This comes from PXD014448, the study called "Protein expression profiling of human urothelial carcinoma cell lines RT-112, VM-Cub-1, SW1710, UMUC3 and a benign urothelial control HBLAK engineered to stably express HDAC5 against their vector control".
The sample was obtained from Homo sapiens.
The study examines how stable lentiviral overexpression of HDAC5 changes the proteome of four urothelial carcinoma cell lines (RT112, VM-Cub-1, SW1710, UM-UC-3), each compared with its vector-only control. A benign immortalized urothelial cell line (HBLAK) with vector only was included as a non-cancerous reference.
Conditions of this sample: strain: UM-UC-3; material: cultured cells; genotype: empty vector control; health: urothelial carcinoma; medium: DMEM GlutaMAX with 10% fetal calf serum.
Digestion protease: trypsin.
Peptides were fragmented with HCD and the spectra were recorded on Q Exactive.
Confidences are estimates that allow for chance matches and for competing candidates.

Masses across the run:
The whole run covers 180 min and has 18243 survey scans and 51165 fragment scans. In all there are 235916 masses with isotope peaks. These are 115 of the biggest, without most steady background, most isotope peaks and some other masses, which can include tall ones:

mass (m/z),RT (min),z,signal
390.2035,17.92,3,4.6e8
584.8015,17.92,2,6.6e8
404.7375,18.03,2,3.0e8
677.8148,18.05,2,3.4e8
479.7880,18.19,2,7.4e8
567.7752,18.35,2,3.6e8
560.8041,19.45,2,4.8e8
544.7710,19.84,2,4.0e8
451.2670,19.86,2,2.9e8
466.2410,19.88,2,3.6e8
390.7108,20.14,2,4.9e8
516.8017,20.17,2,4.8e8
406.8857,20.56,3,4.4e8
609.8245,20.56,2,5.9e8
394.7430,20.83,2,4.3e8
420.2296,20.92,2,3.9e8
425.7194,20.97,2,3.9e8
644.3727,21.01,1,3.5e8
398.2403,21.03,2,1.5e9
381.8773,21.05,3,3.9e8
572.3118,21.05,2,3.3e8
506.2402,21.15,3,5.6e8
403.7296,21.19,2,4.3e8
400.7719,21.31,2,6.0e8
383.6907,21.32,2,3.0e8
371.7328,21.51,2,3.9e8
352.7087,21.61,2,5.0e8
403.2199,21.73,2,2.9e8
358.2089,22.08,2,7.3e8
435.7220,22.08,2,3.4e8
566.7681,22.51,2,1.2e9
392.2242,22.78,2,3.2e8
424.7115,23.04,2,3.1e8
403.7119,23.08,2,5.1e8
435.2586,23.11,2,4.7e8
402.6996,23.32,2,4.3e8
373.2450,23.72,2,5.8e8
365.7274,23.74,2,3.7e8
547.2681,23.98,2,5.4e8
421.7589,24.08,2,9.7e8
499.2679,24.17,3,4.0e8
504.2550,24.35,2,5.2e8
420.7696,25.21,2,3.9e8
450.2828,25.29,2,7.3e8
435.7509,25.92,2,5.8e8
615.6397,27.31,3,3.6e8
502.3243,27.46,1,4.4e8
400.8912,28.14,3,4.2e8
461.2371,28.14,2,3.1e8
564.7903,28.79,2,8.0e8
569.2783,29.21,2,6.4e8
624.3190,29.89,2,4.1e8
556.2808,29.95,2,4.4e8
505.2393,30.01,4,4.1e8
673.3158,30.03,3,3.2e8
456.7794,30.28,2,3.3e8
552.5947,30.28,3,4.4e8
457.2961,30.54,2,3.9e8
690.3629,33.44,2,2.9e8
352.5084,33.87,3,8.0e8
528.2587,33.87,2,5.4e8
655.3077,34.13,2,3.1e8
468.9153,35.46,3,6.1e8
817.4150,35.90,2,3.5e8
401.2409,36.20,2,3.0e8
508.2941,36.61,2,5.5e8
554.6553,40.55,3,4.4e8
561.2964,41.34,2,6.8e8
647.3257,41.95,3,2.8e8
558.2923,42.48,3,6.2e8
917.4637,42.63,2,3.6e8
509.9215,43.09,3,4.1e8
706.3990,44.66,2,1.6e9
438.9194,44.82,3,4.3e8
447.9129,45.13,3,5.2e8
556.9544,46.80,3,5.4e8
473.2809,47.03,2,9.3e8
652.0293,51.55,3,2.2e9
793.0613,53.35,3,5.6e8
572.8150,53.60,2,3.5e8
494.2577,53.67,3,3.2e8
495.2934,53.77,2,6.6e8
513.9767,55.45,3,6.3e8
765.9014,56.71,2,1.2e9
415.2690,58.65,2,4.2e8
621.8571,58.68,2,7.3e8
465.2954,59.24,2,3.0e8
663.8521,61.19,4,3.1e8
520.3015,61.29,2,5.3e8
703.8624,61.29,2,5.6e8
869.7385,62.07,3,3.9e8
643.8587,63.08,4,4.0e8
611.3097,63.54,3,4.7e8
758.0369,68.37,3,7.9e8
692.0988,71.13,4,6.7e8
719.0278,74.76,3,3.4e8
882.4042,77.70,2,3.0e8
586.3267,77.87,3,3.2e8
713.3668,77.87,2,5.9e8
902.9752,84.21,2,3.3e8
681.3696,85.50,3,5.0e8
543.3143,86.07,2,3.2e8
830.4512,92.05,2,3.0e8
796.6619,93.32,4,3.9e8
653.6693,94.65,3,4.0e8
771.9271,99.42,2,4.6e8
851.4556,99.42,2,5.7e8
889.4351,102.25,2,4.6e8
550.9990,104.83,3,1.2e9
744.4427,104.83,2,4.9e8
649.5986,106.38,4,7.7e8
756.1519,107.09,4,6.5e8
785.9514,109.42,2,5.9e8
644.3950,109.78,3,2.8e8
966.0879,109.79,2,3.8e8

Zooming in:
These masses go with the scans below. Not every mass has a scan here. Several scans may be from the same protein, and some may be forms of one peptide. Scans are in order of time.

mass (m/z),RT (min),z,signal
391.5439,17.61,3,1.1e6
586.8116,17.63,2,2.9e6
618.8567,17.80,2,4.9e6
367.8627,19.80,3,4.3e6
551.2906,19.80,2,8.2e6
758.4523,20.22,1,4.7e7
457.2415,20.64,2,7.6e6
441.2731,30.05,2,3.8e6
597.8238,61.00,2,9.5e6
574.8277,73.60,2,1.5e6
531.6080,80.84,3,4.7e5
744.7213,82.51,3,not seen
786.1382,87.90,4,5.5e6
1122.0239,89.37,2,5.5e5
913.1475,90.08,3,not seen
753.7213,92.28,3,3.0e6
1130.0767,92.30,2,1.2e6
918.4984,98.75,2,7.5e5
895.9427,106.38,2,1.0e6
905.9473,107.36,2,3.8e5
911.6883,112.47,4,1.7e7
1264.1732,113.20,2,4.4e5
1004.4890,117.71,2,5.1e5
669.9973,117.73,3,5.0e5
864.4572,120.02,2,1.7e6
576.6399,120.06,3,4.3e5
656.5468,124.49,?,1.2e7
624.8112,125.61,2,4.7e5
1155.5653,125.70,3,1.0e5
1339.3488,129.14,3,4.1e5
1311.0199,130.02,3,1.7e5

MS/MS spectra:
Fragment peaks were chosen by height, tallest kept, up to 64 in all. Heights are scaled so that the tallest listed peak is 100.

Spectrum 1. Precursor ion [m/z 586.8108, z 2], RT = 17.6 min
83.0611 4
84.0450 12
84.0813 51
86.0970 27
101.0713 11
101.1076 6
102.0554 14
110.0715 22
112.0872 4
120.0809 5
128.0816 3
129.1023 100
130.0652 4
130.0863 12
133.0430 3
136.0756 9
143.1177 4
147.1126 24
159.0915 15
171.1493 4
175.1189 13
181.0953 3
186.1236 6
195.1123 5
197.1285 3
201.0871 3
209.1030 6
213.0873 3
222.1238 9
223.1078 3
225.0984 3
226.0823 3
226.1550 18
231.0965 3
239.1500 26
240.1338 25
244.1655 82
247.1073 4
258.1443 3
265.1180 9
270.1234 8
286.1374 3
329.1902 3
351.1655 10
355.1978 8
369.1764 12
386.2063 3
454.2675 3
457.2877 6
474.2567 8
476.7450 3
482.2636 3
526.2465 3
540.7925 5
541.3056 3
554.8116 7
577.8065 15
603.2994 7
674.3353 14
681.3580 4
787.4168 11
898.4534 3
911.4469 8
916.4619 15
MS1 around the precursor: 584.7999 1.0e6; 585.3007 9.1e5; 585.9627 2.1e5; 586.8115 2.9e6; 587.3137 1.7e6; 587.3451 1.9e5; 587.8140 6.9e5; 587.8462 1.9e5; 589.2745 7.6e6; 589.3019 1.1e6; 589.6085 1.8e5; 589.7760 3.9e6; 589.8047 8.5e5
Hits:
  QKELAETEPK (99%)
Annotation: 147.11: y1; 244.17: y2; 474.26: y4; 603.30: y5; 674.34: y6; 787.42: y7; 916.46: y8; 386.21: b3; 129.10: y1-H2O; 130.09: y1-NH3; 226.16: y2-H2O; 355.20: y3-H2O; 898.45: y8-H2O; 239.15: b2-H2O; 240.13: b2-NH3; 369.18: b3-NH3; 482.26: b4-NH3; 681.36: b6-H2O; 911.45: b8-H2O; 101.07: a1; 577.81: precursor-H2O^2; 201.09: internal AE; 213.09: internal ET-H2O; 231.10: internal ET; 258.14: internal KE; 84.05: immonium E-H2O; 84.08: immonium K-NH3; 86.10: immonium L/I; 101.11: immonium K; 102.06: immonium E

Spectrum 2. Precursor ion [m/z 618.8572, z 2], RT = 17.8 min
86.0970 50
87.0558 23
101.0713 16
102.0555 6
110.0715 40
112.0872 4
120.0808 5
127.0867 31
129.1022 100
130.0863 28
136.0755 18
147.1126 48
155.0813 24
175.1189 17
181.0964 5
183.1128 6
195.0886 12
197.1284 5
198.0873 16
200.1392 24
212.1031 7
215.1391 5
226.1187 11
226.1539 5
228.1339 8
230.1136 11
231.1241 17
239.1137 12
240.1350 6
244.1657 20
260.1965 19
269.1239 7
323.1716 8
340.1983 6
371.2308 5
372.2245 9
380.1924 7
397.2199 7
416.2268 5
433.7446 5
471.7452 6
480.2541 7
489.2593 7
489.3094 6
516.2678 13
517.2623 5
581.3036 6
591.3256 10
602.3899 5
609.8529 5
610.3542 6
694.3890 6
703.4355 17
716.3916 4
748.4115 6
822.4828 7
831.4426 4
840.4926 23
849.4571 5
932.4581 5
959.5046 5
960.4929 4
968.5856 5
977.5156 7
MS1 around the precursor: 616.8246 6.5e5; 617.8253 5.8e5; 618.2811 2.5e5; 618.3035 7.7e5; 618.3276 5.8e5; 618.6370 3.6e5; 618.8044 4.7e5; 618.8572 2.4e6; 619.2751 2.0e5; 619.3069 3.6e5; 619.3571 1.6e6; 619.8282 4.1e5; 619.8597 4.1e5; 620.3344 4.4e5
Hits:
  GPNKHTLTQIK (99%)
Annotation: 147.11: y1; 260.20: y2; 602.39: y5; 703.44: y6; 840.49: y7; 968.59: y8; 155.08: b2; 269.12: b3; 397.22: b4; 748.41: b7; 849.46: b8; 977.52: b9; 489.26: b9^2; 129.10: y1-H2O; 130.09: y1-NH3; 371.23: y3-NH3; 822.48: y7-H2O; 380.19: b4-NH3; 516.27: b5-H2O; 831.44: b8-H2O; 416.23: b8-H2O^2; 959.50: b9-H2O; 960.49: b9-NH3; 480.25: b9-H2O^2; 127.09: a2; 609.85: precursor-H2O^2; 197.13: internal TL-H2O; 212.10: internal PN; 215.14: internal TL; 230.11: internal TQ; 239.11: internal HT; 340.20: internal PNK; 86.10: immonium L/I; 87.06: immonium N; 101.07: immonium Q; 110.07: immonium H; 610.35: precursor-H2O^2 13C

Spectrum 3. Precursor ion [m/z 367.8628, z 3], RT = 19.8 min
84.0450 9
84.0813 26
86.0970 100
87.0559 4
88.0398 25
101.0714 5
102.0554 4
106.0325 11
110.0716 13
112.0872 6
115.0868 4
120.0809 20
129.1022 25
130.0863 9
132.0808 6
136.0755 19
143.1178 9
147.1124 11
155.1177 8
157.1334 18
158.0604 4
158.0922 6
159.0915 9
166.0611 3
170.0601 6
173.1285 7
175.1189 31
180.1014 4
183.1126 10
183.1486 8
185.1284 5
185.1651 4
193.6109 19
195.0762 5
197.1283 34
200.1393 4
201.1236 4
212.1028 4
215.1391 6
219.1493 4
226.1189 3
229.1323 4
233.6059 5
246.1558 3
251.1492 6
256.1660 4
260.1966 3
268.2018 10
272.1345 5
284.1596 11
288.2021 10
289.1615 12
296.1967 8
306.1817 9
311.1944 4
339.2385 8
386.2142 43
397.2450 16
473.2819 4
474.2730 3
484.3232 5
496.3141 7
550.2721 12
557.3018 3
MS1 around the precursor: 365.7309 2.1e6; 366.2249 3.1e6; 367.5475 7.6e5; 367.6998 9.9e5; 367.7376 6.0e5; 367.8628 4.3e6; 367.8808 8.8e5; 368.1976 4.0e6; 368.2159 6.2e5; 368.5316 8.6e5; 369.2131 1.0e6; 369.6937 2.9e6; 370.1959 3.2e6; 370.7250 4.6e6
Hits:
  SKDKEGAPNR (90%)
Annotation: 175.12: y1; 289.16: y2; 386.21: y3; 193.61: y3^2; 229.13: y4^2; 158.09: y1-NH3; 272.13: y2-NH3; 84.05: immonium E-H2O; 84.08: immonium K-NH3; 87.06: immonium N; 88.04: immonium D; 102.06: immonium E; 112.09: immonium R-NH3

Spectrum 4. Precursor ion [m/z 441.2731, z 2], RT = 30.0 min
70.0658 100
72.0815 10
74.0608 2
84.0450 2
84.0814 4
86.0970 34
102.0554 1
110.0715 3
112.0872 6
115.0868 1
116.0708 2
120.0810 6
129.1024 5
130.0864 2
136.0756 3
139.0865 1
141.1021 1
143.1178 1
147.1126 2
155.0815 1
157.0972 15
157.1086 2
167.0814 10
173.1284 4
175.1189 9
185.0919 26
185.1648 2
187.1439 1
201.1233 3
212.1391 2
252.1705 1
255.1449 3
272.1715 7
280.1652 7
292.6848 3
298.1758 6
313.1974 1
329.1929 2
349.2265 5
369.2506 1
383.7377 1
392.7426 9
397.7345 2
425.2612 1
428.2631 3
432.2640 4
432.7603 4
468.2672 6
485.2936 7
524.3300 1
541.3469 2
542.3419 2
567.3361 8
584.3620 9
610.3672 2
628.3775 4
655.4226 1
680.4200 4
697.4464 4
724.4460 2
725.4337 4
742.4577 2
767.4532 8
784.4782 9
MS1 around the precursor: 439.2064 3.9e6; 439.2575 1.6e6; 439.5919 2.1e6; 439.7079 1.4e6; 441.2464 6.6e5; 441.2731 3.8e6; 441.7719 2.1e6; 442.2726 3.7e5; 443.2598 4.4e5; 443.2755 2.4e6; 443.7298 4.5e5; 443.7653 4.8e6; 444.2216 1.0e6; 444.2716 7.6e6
Hits:
  PSRIPRR (50%)
  SPRLRPR (5%)
Annotation for the first candidate: 175.12: y1; 428.26: y3; 541.35: y4; 697.45: y5; 349.23: y5^2; 784.48: y6; 392.74: y6^2; 185.09: b2; 524.33: y4-NH3; 680.42: y5-NH3; 767.45: y6-NH3; 383.74: y6-H2O^2; 167.08: b2-H2O; 157.10: a2; 313.20: a3; 432.26: precursor-H2O^2; 432.76: precursor-NH3^2; 70.07: immonium P; 86.10: immonium L/I

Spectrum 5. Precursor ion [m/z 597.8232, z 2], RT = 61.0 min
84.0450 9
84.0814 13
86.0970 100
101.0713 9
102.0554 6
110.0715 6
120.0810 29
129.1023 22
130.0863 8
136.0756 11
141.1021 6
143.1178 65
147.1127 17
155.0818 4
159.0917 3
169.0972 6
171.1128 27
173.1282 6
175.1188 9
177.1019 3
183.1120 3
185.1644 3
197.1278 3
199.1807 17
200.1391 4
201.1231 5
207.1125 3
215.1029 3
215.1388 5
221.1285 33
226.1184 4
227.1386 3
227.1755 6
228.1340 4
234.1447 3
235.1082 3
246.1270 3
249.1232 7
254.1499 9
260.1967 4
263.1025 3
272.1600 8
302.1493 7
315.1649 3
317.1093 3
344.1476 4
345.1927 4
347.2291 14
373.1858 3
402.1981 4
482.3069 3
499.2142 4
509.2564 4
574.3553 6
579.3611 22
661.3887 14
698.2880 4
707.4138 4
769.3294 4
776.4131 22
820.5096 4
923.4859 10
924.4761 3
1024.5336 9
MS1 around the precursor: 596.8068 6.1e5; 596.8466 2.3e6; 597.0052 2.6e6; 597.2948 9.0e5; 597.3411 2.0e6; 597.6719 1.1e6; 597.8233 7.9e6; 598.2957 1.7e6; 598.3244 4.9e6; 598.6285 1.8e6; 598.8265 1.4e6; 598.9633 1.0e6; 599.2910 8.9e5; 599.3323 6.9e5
Hits:
  GITFDSGGISIK (99%)
Annotation: 147.11: y1; 260.20: y2; 347.23: y3; 574.36: y6; 661.39: y7; 776.41: y8; 923.49: y9; 1024.53: y10; 171.11: b2; 272.16: b3; 129.10: y1-H2O; 130.09: y1-NH3; 254.15: b3-H2O; 143.12: a2; 173.13: internal IS-CO; 183.11: internal IS-H2O; 197.13: internal IT-H2O; 201.12: internal IS; 215.14: internal IT; 221.13: internal TF-CO; 228.13: internal GGI; 235.11: internal FD-CO; 249.12: internal TF; 263.10: internal FD; 315.16: internal SGGI; 317.11: internal DSGG; 84.08: immonium K-NH3; 86.10: immonium L/I; 120.08: immonium F

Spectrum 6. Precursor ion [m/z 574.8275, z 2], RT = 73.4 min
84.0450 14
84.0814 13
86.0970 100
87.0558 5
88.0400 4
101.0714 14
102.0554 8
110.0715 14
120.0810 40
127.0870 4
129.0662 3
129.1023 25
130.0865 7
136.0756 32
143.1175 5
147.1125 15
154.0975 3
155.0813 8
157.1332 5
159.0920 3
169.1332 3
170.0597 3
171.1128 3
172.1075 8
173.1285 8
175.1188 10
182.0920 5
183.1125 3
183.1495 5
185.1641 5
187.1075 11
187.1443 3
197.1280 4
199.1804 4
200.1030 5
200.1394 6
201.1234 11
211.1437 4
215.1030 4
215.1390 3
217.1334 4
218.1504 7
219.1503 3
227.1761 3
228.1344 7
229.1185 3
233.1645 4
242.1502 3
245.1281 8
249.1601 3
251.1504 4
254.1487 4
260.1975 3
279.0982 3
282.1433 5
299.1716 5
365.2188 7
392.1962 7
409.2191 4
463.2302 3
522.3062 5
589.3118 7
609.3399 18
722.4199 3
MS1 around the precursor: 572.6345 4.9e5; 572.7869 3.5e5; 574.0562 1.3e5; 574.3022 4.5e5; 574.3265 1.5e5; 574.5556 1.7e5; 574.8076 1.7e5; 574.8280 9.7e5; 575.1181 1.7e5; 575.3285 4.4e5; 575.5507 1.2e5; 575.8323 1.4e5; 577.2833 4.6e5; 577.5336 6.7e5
Hits:
  QAVQIPFFAK (99%)
Annotation: 147.11: y1; 218.15: y2; 365.22: y3; 609.34: y5; 722.42: y6; 200.10: b2; 299.17: b3; 129.10: y1-H2O; 130.09: y1-NH3; 200.14: y2-H2O; 201.12: y2-NH3; 182.09: b2-H2O; 282.14: b3-NH3; 409.22: b4-H2O; 522.31: b5-H2O; 101.07: a1; 172.11: a2; 143.12: internal AV-CO; 171.11: internal AV; 183.15: internal IP-CO; 211.14: internal IP; 217.13: internal PF-CO; 228.13: internal VQ; 242.15: internal QI; 245.13: internal PF; 392.20: internal PFF; 84.05: immonium Q-NH3; 84.08: immonium K-NH3; 86.10: immonium L/I; 120.08: immonium F

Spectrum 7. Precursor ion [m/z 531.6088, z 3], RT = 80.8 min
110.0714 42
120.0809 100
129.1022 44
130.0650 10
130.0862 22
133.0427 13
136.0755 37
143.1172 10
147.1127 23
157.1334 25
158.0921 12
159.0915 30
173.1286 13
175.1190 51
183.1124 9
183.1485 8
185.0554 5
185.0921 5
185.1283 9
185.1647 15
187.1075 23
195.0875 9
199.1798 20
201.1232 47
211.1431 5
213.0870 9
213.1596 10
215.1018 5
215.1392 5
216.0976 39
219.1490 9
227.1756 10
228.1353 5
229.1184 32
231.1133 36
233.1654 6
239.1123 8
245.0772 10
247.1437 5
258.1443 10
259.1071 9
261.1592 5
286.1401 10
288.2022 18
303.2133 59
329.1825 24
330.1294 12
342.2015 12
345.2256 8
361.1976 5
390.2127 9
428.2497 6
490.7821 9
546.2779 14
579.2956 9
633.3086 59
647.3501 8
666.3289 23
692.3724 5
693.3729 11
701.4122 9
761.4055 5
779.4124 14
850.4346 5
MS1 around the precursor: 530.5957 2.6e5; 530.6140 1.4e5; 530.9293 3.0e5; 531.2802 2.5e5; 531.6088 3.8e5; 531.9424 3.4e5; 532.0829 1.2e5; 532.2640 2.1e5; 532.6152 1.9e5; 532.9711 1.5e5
Hits:
  [-17.0265]-QFDVDILISGHTHK (90%)
Annotation: 147.11: y1; 579.30: y5; 666.33: y6; 779.41: y7; 390.21: y7^2; 259.11: b2; 129.10: y1-H2O; 130.09: y1-NH3; 761.41: y7-H2O; 231.11: a2; 258.14: internal ISG; 330.13: internal DVD; 342.20: internal DIL; 110.07: immonium H; 120.08: immonium F

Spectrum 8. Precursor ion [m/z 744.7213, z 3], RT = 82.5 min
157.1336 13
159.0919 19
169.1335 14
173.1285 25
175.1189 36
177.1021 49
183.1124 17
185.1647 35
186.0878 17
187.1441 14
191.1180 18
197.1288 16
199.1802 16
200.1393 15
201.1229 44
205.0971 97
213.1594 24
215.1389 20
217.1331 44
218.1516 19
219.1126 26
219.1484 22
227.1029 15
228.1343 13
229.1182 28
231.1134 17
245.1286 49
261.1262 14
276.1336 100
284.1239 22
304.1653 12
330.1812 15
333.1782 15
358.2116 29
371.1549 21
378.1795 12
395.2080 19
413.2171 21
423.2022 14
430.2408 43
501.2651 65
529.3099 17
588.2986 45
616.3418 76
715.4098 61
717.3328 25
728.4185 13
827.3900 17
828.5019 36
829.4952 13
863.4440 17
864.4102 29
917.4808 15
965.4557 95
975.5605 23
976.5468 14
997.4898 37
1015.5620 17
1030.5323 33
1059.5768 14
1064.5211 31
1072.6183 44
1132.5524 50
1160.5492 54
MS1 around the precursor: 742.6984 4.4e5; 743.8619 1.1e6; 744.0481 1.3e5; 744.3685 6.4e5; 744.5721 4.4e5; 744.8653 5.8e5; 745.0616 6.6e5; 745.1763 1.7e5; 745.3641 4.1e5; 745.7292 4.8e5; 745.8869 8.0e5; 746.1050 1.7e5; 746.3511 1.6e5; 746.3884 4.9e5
Hits:
  GLC[+57.0215]RPENIGYPFLVSVPASR (90%)
Annotation: 175.12: y1; 430.24: y4; 529.31: y5; 616.34: y6; 715.41: y7; 358.21: y7^2; 828.50: y8; 975.56: y9; 1072.62: y10; 827.39: b7; 997.49: b9; 1160.55: b10; 245.13: y2-NH3; 413.22: y4-NH3; 1132.55: a10

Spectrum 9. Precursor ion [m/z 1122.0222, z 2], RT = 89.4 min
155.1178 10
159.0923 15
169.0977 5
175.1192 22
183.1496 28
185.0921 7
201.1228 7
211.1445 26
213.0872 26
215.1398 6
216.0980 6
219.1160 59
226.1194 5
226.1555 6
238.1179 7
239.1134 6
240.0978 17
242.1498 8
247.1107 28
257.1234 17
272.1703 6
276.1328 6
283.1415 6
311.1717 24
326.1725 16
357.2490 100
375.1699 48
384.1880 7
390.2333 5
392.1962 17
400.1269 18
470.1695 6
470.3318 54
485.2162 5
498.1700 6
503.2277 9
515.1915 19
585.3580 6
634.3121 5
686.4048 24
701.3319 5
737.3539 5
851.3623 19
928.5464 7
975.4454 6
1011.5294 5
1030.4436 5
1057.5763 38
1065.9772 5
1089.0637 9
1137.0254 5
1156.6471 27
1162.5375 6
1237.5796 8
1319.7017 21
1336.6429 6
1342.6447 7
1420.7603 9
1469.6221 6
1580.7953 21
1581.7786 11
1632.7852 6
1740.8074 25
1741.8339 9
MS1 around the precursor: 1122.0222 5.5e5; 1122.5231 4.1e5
Hits:
  M[+15.9949]VQQC[+57.0215]C[+57.0215]TYVEEITDLPIK (99%)
Annotation: 357.25: y3; 470.33: y4; 585.36: y5; 686.40: y6; 928.55: y8; 1057.58: y9; 1156.65: y10; 1319.70: y11; 1420.76: y12; 1580.80: y13; 1740.81: y14; 247.11: b2; 375.17: b3; 503.23: b4; 311.17: b3-CH4SO; 485.22: b4-H2O; 219.12: a2; 183.15: internal LP-CO; 211.14: internal LP; 215.14: internal IT; 257.12: internal QQ; 326.17: internal DLP

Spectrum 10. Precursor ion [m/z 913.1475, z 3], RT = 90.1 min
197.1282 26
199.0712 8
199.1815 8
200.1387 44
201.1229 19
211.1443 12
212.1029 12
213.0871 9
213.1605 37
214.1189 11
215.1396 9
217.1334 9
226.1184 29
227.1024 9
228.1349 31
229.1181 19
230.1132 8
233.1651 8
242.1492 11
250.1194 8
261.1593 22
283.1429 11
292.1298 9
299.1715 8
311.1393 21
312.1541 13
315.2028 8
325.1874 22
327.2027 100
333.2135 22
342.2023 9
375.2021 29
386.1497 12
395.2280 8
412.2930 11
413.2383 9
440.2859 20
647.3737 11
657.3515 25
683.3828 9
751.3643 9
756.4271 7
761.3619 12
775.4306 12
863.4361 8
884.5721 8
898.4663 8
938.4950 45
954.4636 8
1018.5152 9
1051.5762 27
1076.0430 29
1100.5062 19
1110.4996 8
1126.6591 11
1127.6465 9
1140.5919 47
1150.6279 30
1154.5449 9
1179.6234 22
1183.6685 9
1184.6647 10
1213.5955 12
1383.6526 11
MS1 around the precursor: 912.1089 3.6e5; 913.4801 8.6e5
Hits:
  IVNLFPQC[+57.0215]TKDEIQIYQSNLSVK (90%)
Annotation: 333.21: y3; 647.37: y6; 775.43: y7; 938.50: y8; 1051.58: y9; 1076.04: y18^2; 213.16: b2; 327.20: b3; 440.29: b4; 315.20: y3-H2O; 215.14: y4-NH3^2; 1018.52: y17-H2O^2; 412.29: a4; 375.20: internal NLF; 386.15: internal PQC[+57.0215]

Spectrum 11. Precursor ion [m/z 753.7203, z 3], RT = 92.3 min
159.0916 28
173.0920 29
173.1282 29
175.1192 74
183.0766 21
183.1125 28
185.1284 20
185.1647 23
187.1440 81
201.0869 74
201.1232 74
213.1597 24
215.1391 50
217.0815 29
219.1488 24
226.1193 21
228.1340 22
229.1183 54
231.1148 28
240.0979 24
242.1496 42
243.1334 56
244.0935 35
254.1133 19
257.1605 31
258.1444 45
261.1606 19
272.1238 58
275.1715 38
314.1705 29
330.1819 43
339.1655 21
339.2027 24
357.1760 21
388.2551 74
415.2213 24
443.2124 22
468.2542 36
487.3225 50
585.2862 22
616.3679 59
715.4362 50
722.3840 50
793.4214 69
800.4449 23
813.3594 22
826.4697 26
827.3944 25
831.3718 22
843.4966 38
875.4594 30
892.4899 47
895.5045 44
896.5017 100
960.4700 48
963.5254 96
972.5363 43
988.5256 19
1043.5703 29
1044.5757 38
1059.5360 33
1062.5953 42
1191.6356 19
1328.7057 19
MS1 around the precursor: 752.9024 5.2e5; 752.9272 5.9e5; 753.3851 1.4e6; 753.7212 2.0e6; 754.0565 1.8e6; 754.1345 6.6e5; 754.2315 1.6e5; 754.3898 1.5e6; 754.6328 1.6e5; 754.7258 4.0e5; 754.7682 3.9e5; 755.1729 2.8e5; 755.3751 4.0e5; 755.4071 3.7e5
Hits:
  EAALTSEEVGADLEQVEVLQK with an M+1 precursor (90%)
Annotation: 275.17: y2; 388.26: y3; 487.32: y4; 616.37: y5; 715.44: y6; 843.50: y7; 972.54: y8; 1328.71: y12; 201.09: b2; 272.12: b3; 831.37: b8; 257.16: y2-H2O; 258.14: y2-NH3; 826.47: y7-NH3; 183.08: b2-H2O; 254.11: b3-H2O; 813.36: b8-H2O; 173.09: a2; 228.13: internal VGA; 244.09: internal GAD; 339.17: internal EQV-H2O; 357.18: internal EQV

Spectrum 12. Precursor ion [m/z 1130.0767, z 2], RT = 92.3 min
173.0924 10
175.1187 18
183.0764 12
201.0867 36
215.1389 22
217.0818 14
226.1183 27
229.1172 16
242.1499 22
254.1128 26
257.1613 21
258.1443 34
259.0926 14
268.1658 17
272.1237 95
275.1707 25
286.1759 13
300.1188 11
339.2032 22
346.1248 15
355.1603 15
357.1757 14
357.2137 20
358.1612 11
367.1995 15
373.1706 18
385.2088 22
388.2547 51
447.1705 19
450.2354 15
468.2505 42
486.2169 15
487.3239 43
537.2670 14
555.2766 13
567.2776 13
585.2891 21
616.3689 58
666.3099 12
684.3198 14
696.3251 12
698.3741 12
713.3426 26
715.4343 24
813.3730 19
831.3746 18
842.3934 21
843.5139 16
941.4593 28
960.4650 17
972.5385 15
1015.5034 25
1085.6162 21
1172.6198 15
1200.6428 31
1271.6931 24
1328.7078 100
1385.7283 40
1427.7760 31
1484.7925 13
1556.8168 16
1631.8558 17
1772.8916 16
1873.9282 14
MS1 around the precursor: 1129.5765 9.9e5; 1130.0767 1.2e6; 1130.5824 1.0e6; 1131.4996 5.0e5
Hits:
  EAALTSEEVGADLEQVEVLQK with an M+1 precursor (90%)
Annotation: 275.17: y2; 388.25: y3; 487.32: y4; 616.37: y5; 715.43: y6; 972.54: y8; 1085.62: y9; 1200.64: y10; 1271.69: y11; 1328.71: y12; 1427.78: y13; 1556.82: y14; 1772.89: y16; 1873.93: y17; 201.09: b2; 272.12: b3; 385.21: b4; 831.37: b8; 257.16: y2-H2O; 258.14: y2-NH3; 183.08: b2-H2O; 254.11: b3-H2O; 367.20: b4-H2O; 468.25: b5-H2O; 555.28: b6-H2O; 684.32: b7-H2O; 173.09: a2; 357.21: a4; 215.14: internal LT; 217.08: internal SE; 229.12: internal EV; 242.15: internal LQ; 259.09: internal EE; 268.17: internal ALT-H2O; 286.18: internal ALT; 346.12: internal SEE; 357.18: internal EQV; 358.16: internal EEV; 447.17: internal TSEE; 486.22: internal DLEQ

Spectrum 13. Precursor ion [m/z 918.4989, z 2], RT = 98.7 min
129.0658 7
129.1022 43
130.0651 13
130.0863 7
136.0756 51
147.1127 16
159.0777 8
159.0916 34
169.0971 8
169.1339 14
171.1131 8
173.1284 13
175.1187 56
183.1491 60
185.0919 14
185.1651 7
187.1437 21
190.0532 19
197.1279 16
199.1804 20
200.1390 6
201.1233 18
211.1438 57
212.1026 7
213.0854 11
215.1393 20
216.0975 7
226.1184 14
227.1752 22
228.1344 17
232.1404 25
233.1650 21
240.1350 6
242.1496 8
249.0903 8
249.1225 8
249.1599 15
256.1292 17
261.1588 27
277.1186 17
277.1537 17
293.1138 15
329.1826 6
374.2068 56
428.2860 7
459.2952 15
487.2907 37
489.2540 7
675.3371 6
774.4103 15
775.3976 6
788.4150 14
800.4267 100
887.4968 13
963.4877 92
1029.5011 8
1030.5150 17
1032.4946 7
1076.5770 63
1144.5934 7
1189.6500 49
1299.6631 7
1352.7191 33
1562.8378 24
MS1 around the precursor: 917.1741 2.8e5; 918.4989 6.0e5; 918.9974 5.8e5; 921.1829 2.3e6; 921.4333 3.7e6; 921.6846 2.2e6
Hits:
  SSVPLYLIYPSVENVR (90%)
Annotation: 175.12: y1; 800.43: y7; 963.49: y8; 1076.58: y9; 1189.65: y10; 1352.72: y11; 256.13: b3-H2O; 374.21: internal PLY; 487.29: internal PLYL; 136.08: immonium Y

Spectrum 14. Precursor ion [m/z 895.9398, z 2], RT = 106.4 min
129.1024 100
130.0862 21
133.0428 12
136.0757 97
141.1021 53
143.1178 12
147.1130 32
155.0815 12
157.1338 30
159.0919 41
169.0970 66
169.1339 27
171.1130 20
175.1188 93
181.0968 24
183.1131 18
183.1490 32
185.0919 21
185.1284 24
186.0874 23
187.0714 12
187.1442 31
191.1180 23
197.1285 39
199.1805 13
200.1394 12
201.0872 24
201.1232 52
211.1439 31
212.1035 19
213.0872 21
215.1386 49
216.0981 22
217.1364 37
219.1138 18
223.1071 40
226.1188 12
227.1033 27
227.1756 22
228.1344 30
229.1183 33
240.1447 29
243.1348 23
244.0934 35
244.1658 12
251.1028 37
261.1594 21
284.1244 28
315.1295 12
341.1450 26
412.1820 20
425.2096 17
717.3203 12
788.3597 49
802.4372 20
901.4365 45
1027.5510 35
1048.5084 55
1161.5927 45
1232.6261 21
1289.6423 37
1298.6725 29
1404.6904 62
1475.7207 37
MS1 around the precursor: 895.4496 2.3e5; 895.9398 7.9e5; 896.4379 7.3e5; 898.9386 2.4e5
Hits:
  AFPAN[+0.9840]GALFLAYEYSR (99%)
Annotation: 175.12: y1; 425.21: y3; 717.32: y5; 788.36: y6; 901.44: y7; 1048.51: y8; 1161.59: y9; 1232.63: y10; 1289.64: y11; 1404.69: y12; 1475.72: y13; 219.11: b2; 191.12: a2; 244.09: internal AN[+0.9840]G; 284.12: internal PAN[+0.9840]; 315.13: internal AN[+0.9840]GA; 341.15: internal PAN[+0.9840]G; 412.18: internal PAN[+0.9840]GA; 136.08: immonium Y

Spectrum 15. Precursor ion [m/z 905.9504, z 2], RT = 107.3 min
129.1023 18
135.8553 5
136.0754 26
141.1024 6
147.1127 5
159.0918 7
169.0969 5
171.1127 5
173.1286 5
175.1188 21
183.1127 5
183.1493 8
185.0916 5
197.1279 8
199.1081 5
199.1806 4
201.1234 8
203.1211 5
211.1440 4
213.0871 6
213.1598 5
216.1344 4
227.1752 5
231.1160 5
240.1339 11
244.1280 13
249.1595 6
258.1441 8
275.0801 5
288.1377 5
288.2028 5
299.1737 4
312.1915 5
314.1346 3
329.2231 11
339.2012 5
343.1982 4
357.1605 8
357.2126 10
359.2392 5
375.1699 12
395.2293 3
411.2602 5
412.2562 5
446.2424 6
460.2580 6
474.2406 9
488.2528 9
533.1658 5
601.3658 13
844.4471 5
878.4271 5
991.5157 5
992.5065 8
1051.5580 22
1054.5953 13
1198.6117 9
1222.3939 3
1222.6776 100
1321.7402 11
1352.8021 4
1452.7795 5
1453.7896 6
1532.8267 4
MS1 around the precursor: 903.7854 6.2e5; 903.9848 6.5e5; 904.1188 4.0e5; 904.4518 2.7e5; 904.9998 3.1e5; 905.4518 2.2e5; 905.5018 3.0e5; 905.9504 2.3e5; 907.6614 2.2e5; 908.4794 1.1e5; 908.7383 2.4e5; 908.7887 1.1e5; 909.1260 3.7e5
Hits:
  LSAFFGNC[+57.0215]PIFDIPGR (60%)
Annotation: 175.12: y1; 201.12: b2; 183.11: b2-H2O; 173.13: a2

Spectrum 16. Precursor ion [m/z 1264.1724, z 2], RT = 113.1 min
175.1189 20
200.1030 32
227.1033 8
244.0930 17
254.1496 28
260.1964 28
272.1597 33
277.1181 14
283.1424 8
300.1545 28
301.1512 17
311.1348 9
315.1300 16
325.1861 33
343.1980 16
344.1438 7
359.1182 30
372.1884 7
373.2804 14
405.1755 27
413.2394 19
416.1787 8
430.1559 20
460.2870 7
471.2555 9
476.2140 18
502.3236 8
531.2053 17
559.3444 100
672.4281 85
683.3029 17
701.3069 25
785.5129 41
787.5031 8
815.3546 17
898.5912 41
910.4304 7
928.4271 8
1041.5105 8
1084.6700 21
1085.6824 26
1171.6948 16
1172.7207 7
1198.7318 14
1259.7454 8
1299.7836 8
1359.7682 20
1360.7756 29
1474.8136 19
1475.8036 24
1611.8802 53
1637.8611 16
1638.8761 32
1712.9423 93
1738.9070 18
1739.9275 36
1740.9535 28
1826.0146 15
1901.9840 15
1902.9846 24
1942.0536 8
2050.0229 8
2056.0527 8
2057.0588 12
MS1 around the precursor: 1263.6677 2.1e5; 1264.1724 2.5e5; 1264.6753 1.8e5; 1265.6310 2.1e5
Hits: no reliable match

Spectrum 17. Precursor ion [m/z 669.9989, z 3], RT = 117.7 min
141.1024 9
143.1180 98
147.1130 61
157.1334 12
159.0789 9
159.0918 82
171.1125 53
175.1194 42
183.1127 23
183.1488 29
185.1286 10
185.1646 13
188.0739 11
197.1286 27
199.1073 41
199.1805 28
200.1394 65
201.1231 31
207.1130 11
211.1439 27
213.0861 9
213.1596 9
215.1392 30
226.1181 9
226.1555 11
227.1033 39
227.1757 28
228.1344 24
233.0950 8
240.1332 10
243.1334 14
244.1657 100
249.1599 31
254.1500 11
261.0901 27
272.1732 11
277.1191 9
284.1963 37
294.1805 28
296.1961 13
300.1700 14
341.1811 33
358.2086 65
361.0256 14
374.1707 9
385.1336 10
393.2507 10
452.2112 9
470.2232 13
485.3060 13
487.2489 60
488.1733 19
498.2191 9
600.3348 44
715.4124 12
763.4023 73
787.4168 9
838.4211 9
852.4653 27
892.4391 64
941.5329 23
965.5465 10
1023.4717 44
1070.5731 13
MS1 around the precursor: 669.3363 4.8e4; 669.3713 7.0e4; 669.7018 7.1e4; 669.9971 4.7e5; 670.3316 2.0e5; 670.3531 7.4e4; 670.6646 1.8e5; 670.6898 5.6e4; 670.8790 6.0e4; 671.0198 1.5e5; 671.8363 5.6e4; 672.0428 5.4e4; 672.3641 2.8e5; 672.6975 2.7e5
Hits:
  GIIWGEDTLMEYLENPK (99%)
Annotation: 147.11: y1; 244.17: y2; 358.21: y3; 487.25: y4; 600.33: y5; 763.40: y6; 892.44: y7; 1023.47: y8; 171.11: b2; 284.20: b3; 226.16: y2-H2O; 341.18: y3-NH3; 470.22: y4-NH3; 143.12: a2; 197.13: internal TL-H2O; 199.18: internal II-CO; 215.14: internal TL; 227.18: internal II; 233.10: internal ME-CO; 243.13: internal LE; 261.09: internal ME; 272.17: internal IW-CO; 300.17: internal IW; 374.17: internal LME; 488.17: internal WGED; 159.09: immonium W

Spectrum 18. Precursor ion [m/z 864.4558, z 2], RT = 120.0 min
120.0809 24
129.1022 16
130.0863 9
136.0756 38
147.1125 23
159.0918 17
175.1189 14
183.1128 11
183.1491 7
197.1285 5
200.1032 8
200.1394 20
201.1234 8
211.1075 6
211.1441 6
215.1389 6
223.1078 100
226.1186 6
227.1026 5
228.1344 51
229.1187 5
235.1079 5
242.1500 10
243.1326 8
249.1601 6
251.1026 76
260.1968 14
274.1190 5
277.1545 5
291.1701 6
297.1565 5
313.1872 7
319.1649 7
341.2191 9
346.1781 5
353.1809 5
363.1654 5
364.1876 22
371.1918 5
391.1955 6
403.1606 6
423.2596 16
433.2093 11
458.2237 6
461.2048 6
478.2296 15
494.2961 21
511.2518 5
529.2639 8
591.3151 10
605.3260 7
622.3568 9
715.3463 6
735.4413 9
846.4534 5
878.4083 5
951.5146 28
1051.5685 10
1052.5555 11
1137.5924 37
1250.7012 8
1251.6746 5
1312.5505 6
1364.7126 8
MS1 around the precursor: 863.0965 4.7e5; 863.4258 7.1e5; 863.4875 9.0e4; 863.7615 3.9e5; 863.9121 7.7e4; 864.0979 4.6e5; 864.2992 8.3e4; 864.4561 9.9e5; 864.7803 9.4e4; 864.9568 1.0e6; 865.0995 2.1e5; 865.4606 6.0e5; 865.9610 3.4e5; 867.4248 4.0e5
Hits:
  SYLNIWSELQAYIK (99%)
Annotation: 147.11: y1; 260.20: y2; 423.26: y3; 494.30: y4; 622.36: y5; 735.44: y6; 951.51: y8; 1137.59: y9; 1364.71: y11; 251.10: b2; 364.19: b3; 478.23: b4; 591.32: b5; 129.10: y1-H2O; 130.09: y1-NH3; 605.33: y5-NH3; 346.18: b3-H2O; 461.20: b4-NH3; 223.11: a2; 200.10: internal QA; 200.14: internal LN-CO; 215.14: internal EL-CO; 228.13: internal LN; 235.11: internal AY; 242.15: internal LQ; 243.13: internal EL; 249.16: internal YL-CO; 274.12: internal WS; 277.15: internal YL; 313.19: internal LQA; 341.22: internal LNI; 353.18: internal ELQ-H2O; 363.17: internal QAY; 371.19: internal ELQ; 391.20: internal YLN; 403.16: internal WSE; 458.22: internal SELQ; 136.08: immonium Y; 159.09: immonium W

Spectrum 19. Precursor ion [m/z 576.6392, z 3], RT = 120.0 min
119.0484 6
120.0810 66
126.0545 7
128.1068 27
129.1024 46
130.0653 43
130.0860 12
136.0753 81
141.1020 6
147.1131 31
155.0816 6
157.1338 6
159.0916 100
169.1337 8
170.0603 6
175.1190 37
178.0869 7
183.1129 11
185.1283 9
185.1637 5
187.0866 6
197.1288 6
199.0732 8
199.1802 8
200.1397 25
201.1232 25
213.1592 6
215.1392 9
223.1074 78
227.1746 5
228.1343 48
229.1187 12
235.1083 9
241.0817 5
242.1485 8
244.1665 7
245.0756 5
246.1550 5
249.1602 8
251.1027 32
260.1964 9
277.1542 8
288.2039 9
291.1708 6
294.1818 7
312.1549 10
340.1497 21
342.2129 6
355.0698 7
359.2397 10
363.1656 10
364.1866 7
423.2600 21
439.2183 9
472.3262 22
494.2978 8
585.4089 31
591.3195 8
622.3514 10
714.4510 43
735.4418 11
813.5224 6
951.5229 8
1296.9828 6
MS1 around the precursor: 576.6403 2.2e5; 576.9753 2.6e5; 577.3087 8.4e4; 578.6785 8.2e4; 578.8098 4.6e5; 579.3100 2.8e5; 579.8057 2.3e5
Same neutral mass as scan 18, in a different charge state and at about the same time. Recurring here: that scan's b5, y1, y2, y3, y4, y5, y6 and y8.
Hits:
  SYLNIWSELQAYIK (99%)
Annotation: 147.11: y1; 260.20: y2; 423.26: y3; 494.30: y4; 622.35: y5; 735.44: y6; 951.52: y8; 251.10: b2; 364.19: b3; 591.32: b5; 129.10: y1-H2O; 130.09: y1-NH3; 223.11: a2; 363.17: internal QAY; 136.08: immonium Y; 159.09: immonium W

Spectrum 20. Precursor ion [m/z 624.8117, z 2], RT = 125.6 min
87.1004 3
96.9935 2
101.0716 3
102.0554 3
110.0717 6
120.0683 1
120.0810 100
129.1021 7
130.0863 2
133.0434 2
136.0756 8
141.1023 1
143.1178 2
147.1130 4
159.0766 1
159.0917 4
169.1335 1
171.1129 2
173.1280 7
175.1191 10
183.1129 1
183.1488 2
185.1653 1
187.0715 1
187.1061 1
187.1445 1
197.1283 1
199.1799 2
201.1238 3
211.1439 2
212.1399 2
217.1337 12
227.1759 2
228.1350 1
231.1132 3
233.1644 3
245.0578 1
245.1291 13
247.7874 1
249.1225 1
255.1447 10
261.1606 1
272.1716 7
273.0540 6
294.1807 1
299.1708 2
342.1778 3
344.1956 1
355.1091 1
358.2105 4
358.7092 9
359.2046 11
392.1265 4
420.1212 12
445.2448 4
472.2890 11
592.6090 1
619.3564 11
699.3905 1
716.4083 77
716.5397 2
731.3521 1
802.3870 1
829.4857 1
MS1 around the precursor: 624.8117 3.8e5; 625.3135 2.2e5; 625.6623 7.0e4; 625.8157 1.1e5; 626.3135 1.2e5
Hits:
  C[+39.9949]EFLPFLSPR (75%)
Annotation: 175.12: y1; 272.17: y2; 359.20: y3; 472.29: y4; 619.36: y5; 716.41: y6; 358.71: y6^2; 829.49: y7; 273.05: b2; 420.12: b3; 255.14: y2-NH3; 342.18: y3-NH3; 699.39: y6-NH3; 245.06: a2; 392.13: a3; 173.13: internal LS-CO; 183.11: internal LS-H2O; 183.15: internal LP-CO; 201.12: internal LS; 211.14: internal LP; 217.13: internal PF-CO; 233.16: internal FL-CO; 245.13: internal PF; 261.16: internal FL; 358.21: internal FLP; 445.24: internal PFLS; 102.06: immonium E; 120.08: immonium F

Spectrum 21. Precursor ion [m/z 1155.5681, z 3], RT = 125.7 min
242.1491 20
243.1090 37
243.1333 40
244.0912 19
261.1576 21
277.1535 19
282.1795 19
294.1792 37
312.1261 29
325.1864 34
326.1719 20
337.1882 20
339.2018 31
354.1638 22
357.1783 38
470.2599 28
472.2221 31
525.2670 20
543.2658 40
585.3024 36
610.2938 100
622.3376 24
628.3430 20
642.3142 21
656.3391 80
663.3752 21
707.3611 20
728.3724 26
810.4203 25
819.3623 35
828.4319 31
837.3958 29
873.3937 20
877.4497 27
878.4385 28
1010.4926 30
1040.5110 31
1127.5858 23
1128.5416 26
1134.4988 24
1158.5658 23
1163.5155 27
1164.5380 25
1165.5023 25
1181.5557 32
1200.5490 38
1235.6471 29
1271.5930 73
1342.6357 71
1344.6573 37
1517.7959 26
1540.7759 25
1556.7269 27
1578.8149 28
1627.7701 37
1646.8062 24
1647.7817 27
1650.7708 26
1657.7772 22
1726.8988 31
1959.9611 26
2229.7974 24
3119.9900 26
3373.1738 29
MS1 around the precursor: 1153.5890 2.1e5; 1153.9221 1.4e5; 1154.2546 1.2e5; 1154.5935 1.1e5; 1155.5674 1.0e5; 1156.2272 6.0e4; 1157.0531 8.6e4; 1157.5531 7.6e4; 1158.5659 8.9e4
Hits:
  NQSVFNFC[+57.0215]AIPQVM[+15.9949]AIATLAAC[+57.0215]YNNQQVFK with an M+1 precursor (85%)
Annotation: 294.18: y2; 261.16: y4^2; 325.19: y5^2; 877.45: y7; 1040.51: y8; 1200.55: y9; 1271.59: y10; 1342.64: y11; 1556.73: y13; 1627.77: y14; 243.11: b2; 837.40: b7; 1181.56: b10; 277.15: y2-NH3; 312.13: b3-H2O; 819.36: b7-H2O; 1163.52: b10-H2O; 282.18: internal AIP; 339.20: internal IPQ; 472.22: internal PQVM[+15.9949]; 656.34: internal PQVM[+15.9949]AI

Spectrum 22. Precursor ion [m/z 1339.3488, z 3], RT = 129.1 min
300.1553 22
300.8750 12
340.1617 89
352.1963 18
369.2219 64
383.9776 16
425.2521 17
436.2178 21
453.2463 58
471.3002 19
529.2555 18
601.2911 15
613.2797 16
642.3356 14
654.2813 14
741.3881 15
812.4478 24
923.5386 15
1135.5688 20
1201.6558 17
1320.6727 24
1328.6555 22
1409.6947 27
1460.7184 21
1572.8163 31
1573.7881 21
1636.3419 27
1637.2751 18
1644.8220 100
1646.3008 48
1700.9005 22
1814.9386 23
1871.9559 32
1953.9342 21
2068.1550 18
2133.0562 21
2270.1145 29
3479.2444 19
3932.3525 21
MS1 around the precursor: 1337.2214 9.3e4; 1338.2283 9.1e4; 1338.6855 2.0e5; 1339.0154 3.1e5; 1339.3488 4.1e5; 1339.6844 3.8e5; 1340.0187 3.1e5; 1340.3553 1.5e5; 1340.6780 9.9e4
Hits:
  LC[+57.0215]PGGQLPFLLYGTEVHTDTNKIEEFLEAVLC[+57.0215]PPR with an M+2 precursor (55%)
  LC[+57.0215]PGGQLPFLLYGTEVHTDTN[+0.9840]KIEEFLEAVLC[+57.0215]PPR with an M+1 precursor (35%)
Annotation for the first candidate: 369.22: y3; 529.26: y4; 642.34: y5; 812.45: y7; 1201.66: y10; 1572.82: y13; 1700.90: y14; 1814.94: y15; 1409.69: y24^2; 1644.82: y28^2; 613.28: b6; 1871.96: b33^2; 352.20: y3-NH3; 1636.34: y28-NH3^2; 300.16: internal EAV; 340.16: internal PGGQ; 453.25: internal PGGQL; 471.30: internal LPFL

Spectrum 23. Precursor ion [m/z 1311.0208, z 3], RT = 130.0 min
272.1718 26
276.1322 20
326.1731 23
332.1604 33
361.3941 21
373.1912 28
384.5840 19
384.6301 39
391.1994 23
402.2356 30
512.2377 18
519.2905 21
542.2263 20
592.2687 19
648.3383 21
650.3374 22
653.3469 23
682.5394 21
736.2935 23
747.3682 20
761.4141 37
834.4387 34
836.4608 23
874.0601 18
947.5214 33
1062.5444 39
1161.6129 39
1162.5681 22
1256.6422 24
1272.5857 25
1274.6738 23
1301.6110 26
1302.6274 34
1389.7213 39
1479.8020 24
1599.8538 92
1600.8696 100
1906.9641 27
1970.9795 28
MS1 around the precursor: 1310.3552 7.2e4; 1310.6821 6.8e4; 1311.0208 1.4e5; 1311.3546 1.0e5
Hits:
  YVQSQYGASVSAKPELPLFYTPIDLVDISVEMAGLK with an M+2 precursor (90%)
Annotation: 519.29: y5; 648.34: y6; 834.44: y8; 947.52: y9; 1062.54: y10; 1161.61: y11; 1389.72: y13; 1599.85: y15; 391.20: b3; 373.19: b3-H2O; 653.35: internal PIDLVD; 1600.87: y15 13C

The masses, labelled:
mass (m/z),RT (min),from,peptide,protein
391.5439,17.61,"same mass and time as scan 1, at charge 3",QKELAETEPK,SMC3
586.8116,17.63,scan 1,QKELAETEPK,SMC3
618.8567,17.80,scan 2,GPNKHTLTQIK,CCT6A
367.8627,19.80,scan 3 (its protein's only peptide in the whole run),SKDKEGAPNR,NRAP (rests on one peptide)
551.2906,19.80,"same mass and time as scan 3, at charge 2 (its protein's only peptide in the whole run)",SKDKEGAPNR,NRAP (rests on one peptide)
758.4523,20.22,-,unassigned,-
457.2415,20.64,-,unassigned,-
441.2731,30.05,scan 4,PSRIPRR (uncertain),-
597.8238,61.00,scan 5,GITFDSGGISIK,LAP3
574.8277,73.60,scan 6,QAVQIPFFAK,DPYD
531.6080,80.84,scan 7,[-17.0265]-QFDVDILISGHTHK,VPS29
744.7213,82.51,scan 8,GLC[+57.0215]RPENIGYPFLVSVPASR,USP19
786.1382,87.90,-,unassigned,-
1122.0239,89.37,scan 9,M[+15.9949]VQQC[+57.0215]C[+57.0215]TYVEEITDLPIK,PSMD12
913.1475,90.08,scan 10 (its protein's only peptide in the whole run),IVNLFPQC[+57.0215]TKDEIQIYQSNLSVK,SCRN3 (rests on one peptide)
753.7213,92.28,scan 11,EAALTSEEVGADLEQVEVLQK with an M+1 precursor,SPTAN1
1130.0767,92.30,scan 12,EAALTSEEVGADLEQVEVLQK with an M+1 precursor,SPTAN1
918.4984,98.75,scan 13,SSVPLYLIYPSVENVR,TDP1
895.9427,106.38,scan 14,AFPAN[+0.9840]GALFLAYEYSR,SLC25A15
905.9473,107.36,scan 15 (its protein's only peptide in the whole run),LSAFFGNC[+57.0215]PIFDIPGR (uncertain),"DHX40, if the peptide is right (rests on one peptide)"
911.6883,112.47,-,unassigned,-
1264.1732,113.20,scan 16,unassigned,-
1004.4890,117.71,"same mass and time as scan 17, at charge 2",GIIWGEDTLMEYLENPK,CYCS
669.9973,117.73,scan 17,GIIWGEDTLMEYLENPK,CYCS
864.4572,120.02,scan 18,SYLNIWSELQAYIK,CAP2
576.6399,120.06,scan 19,SYLNIWSELQAYIK,CAP2
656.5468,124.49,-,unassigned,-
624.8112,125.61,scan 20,C[+39.9949]EFLPFLSPR (uncertain),"DPYD, if the peptide is right"
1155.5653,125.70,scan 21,NQSVFNFC[+57.0215]AIPQVM[+15.9949]AIATLAAC[+57.0215]YNNQQVFK with an M+1 precursor,FDFT1
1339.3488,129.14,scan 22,LC[+57.0215]PGGQLPFLLYGTEVHTDTNKIEEFLEAVLC[+57.0215]PPR with an M+2 precursor (uncertain),CLIC1
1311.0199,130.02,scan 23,YVQSQYGASVSAKPELPLFYTPIDLVDISVEMAGLK with an M+2 precursor,DPYD

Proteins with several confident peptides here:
- Scans 6 and 23: 2 peptides of Dihydropyrimidine dehydrogenase [NADP(+)] (DPYD, Q12882). These scans cover residues 506-541 and 700-709 of its 1025 residues. Scan 20 may belong here too.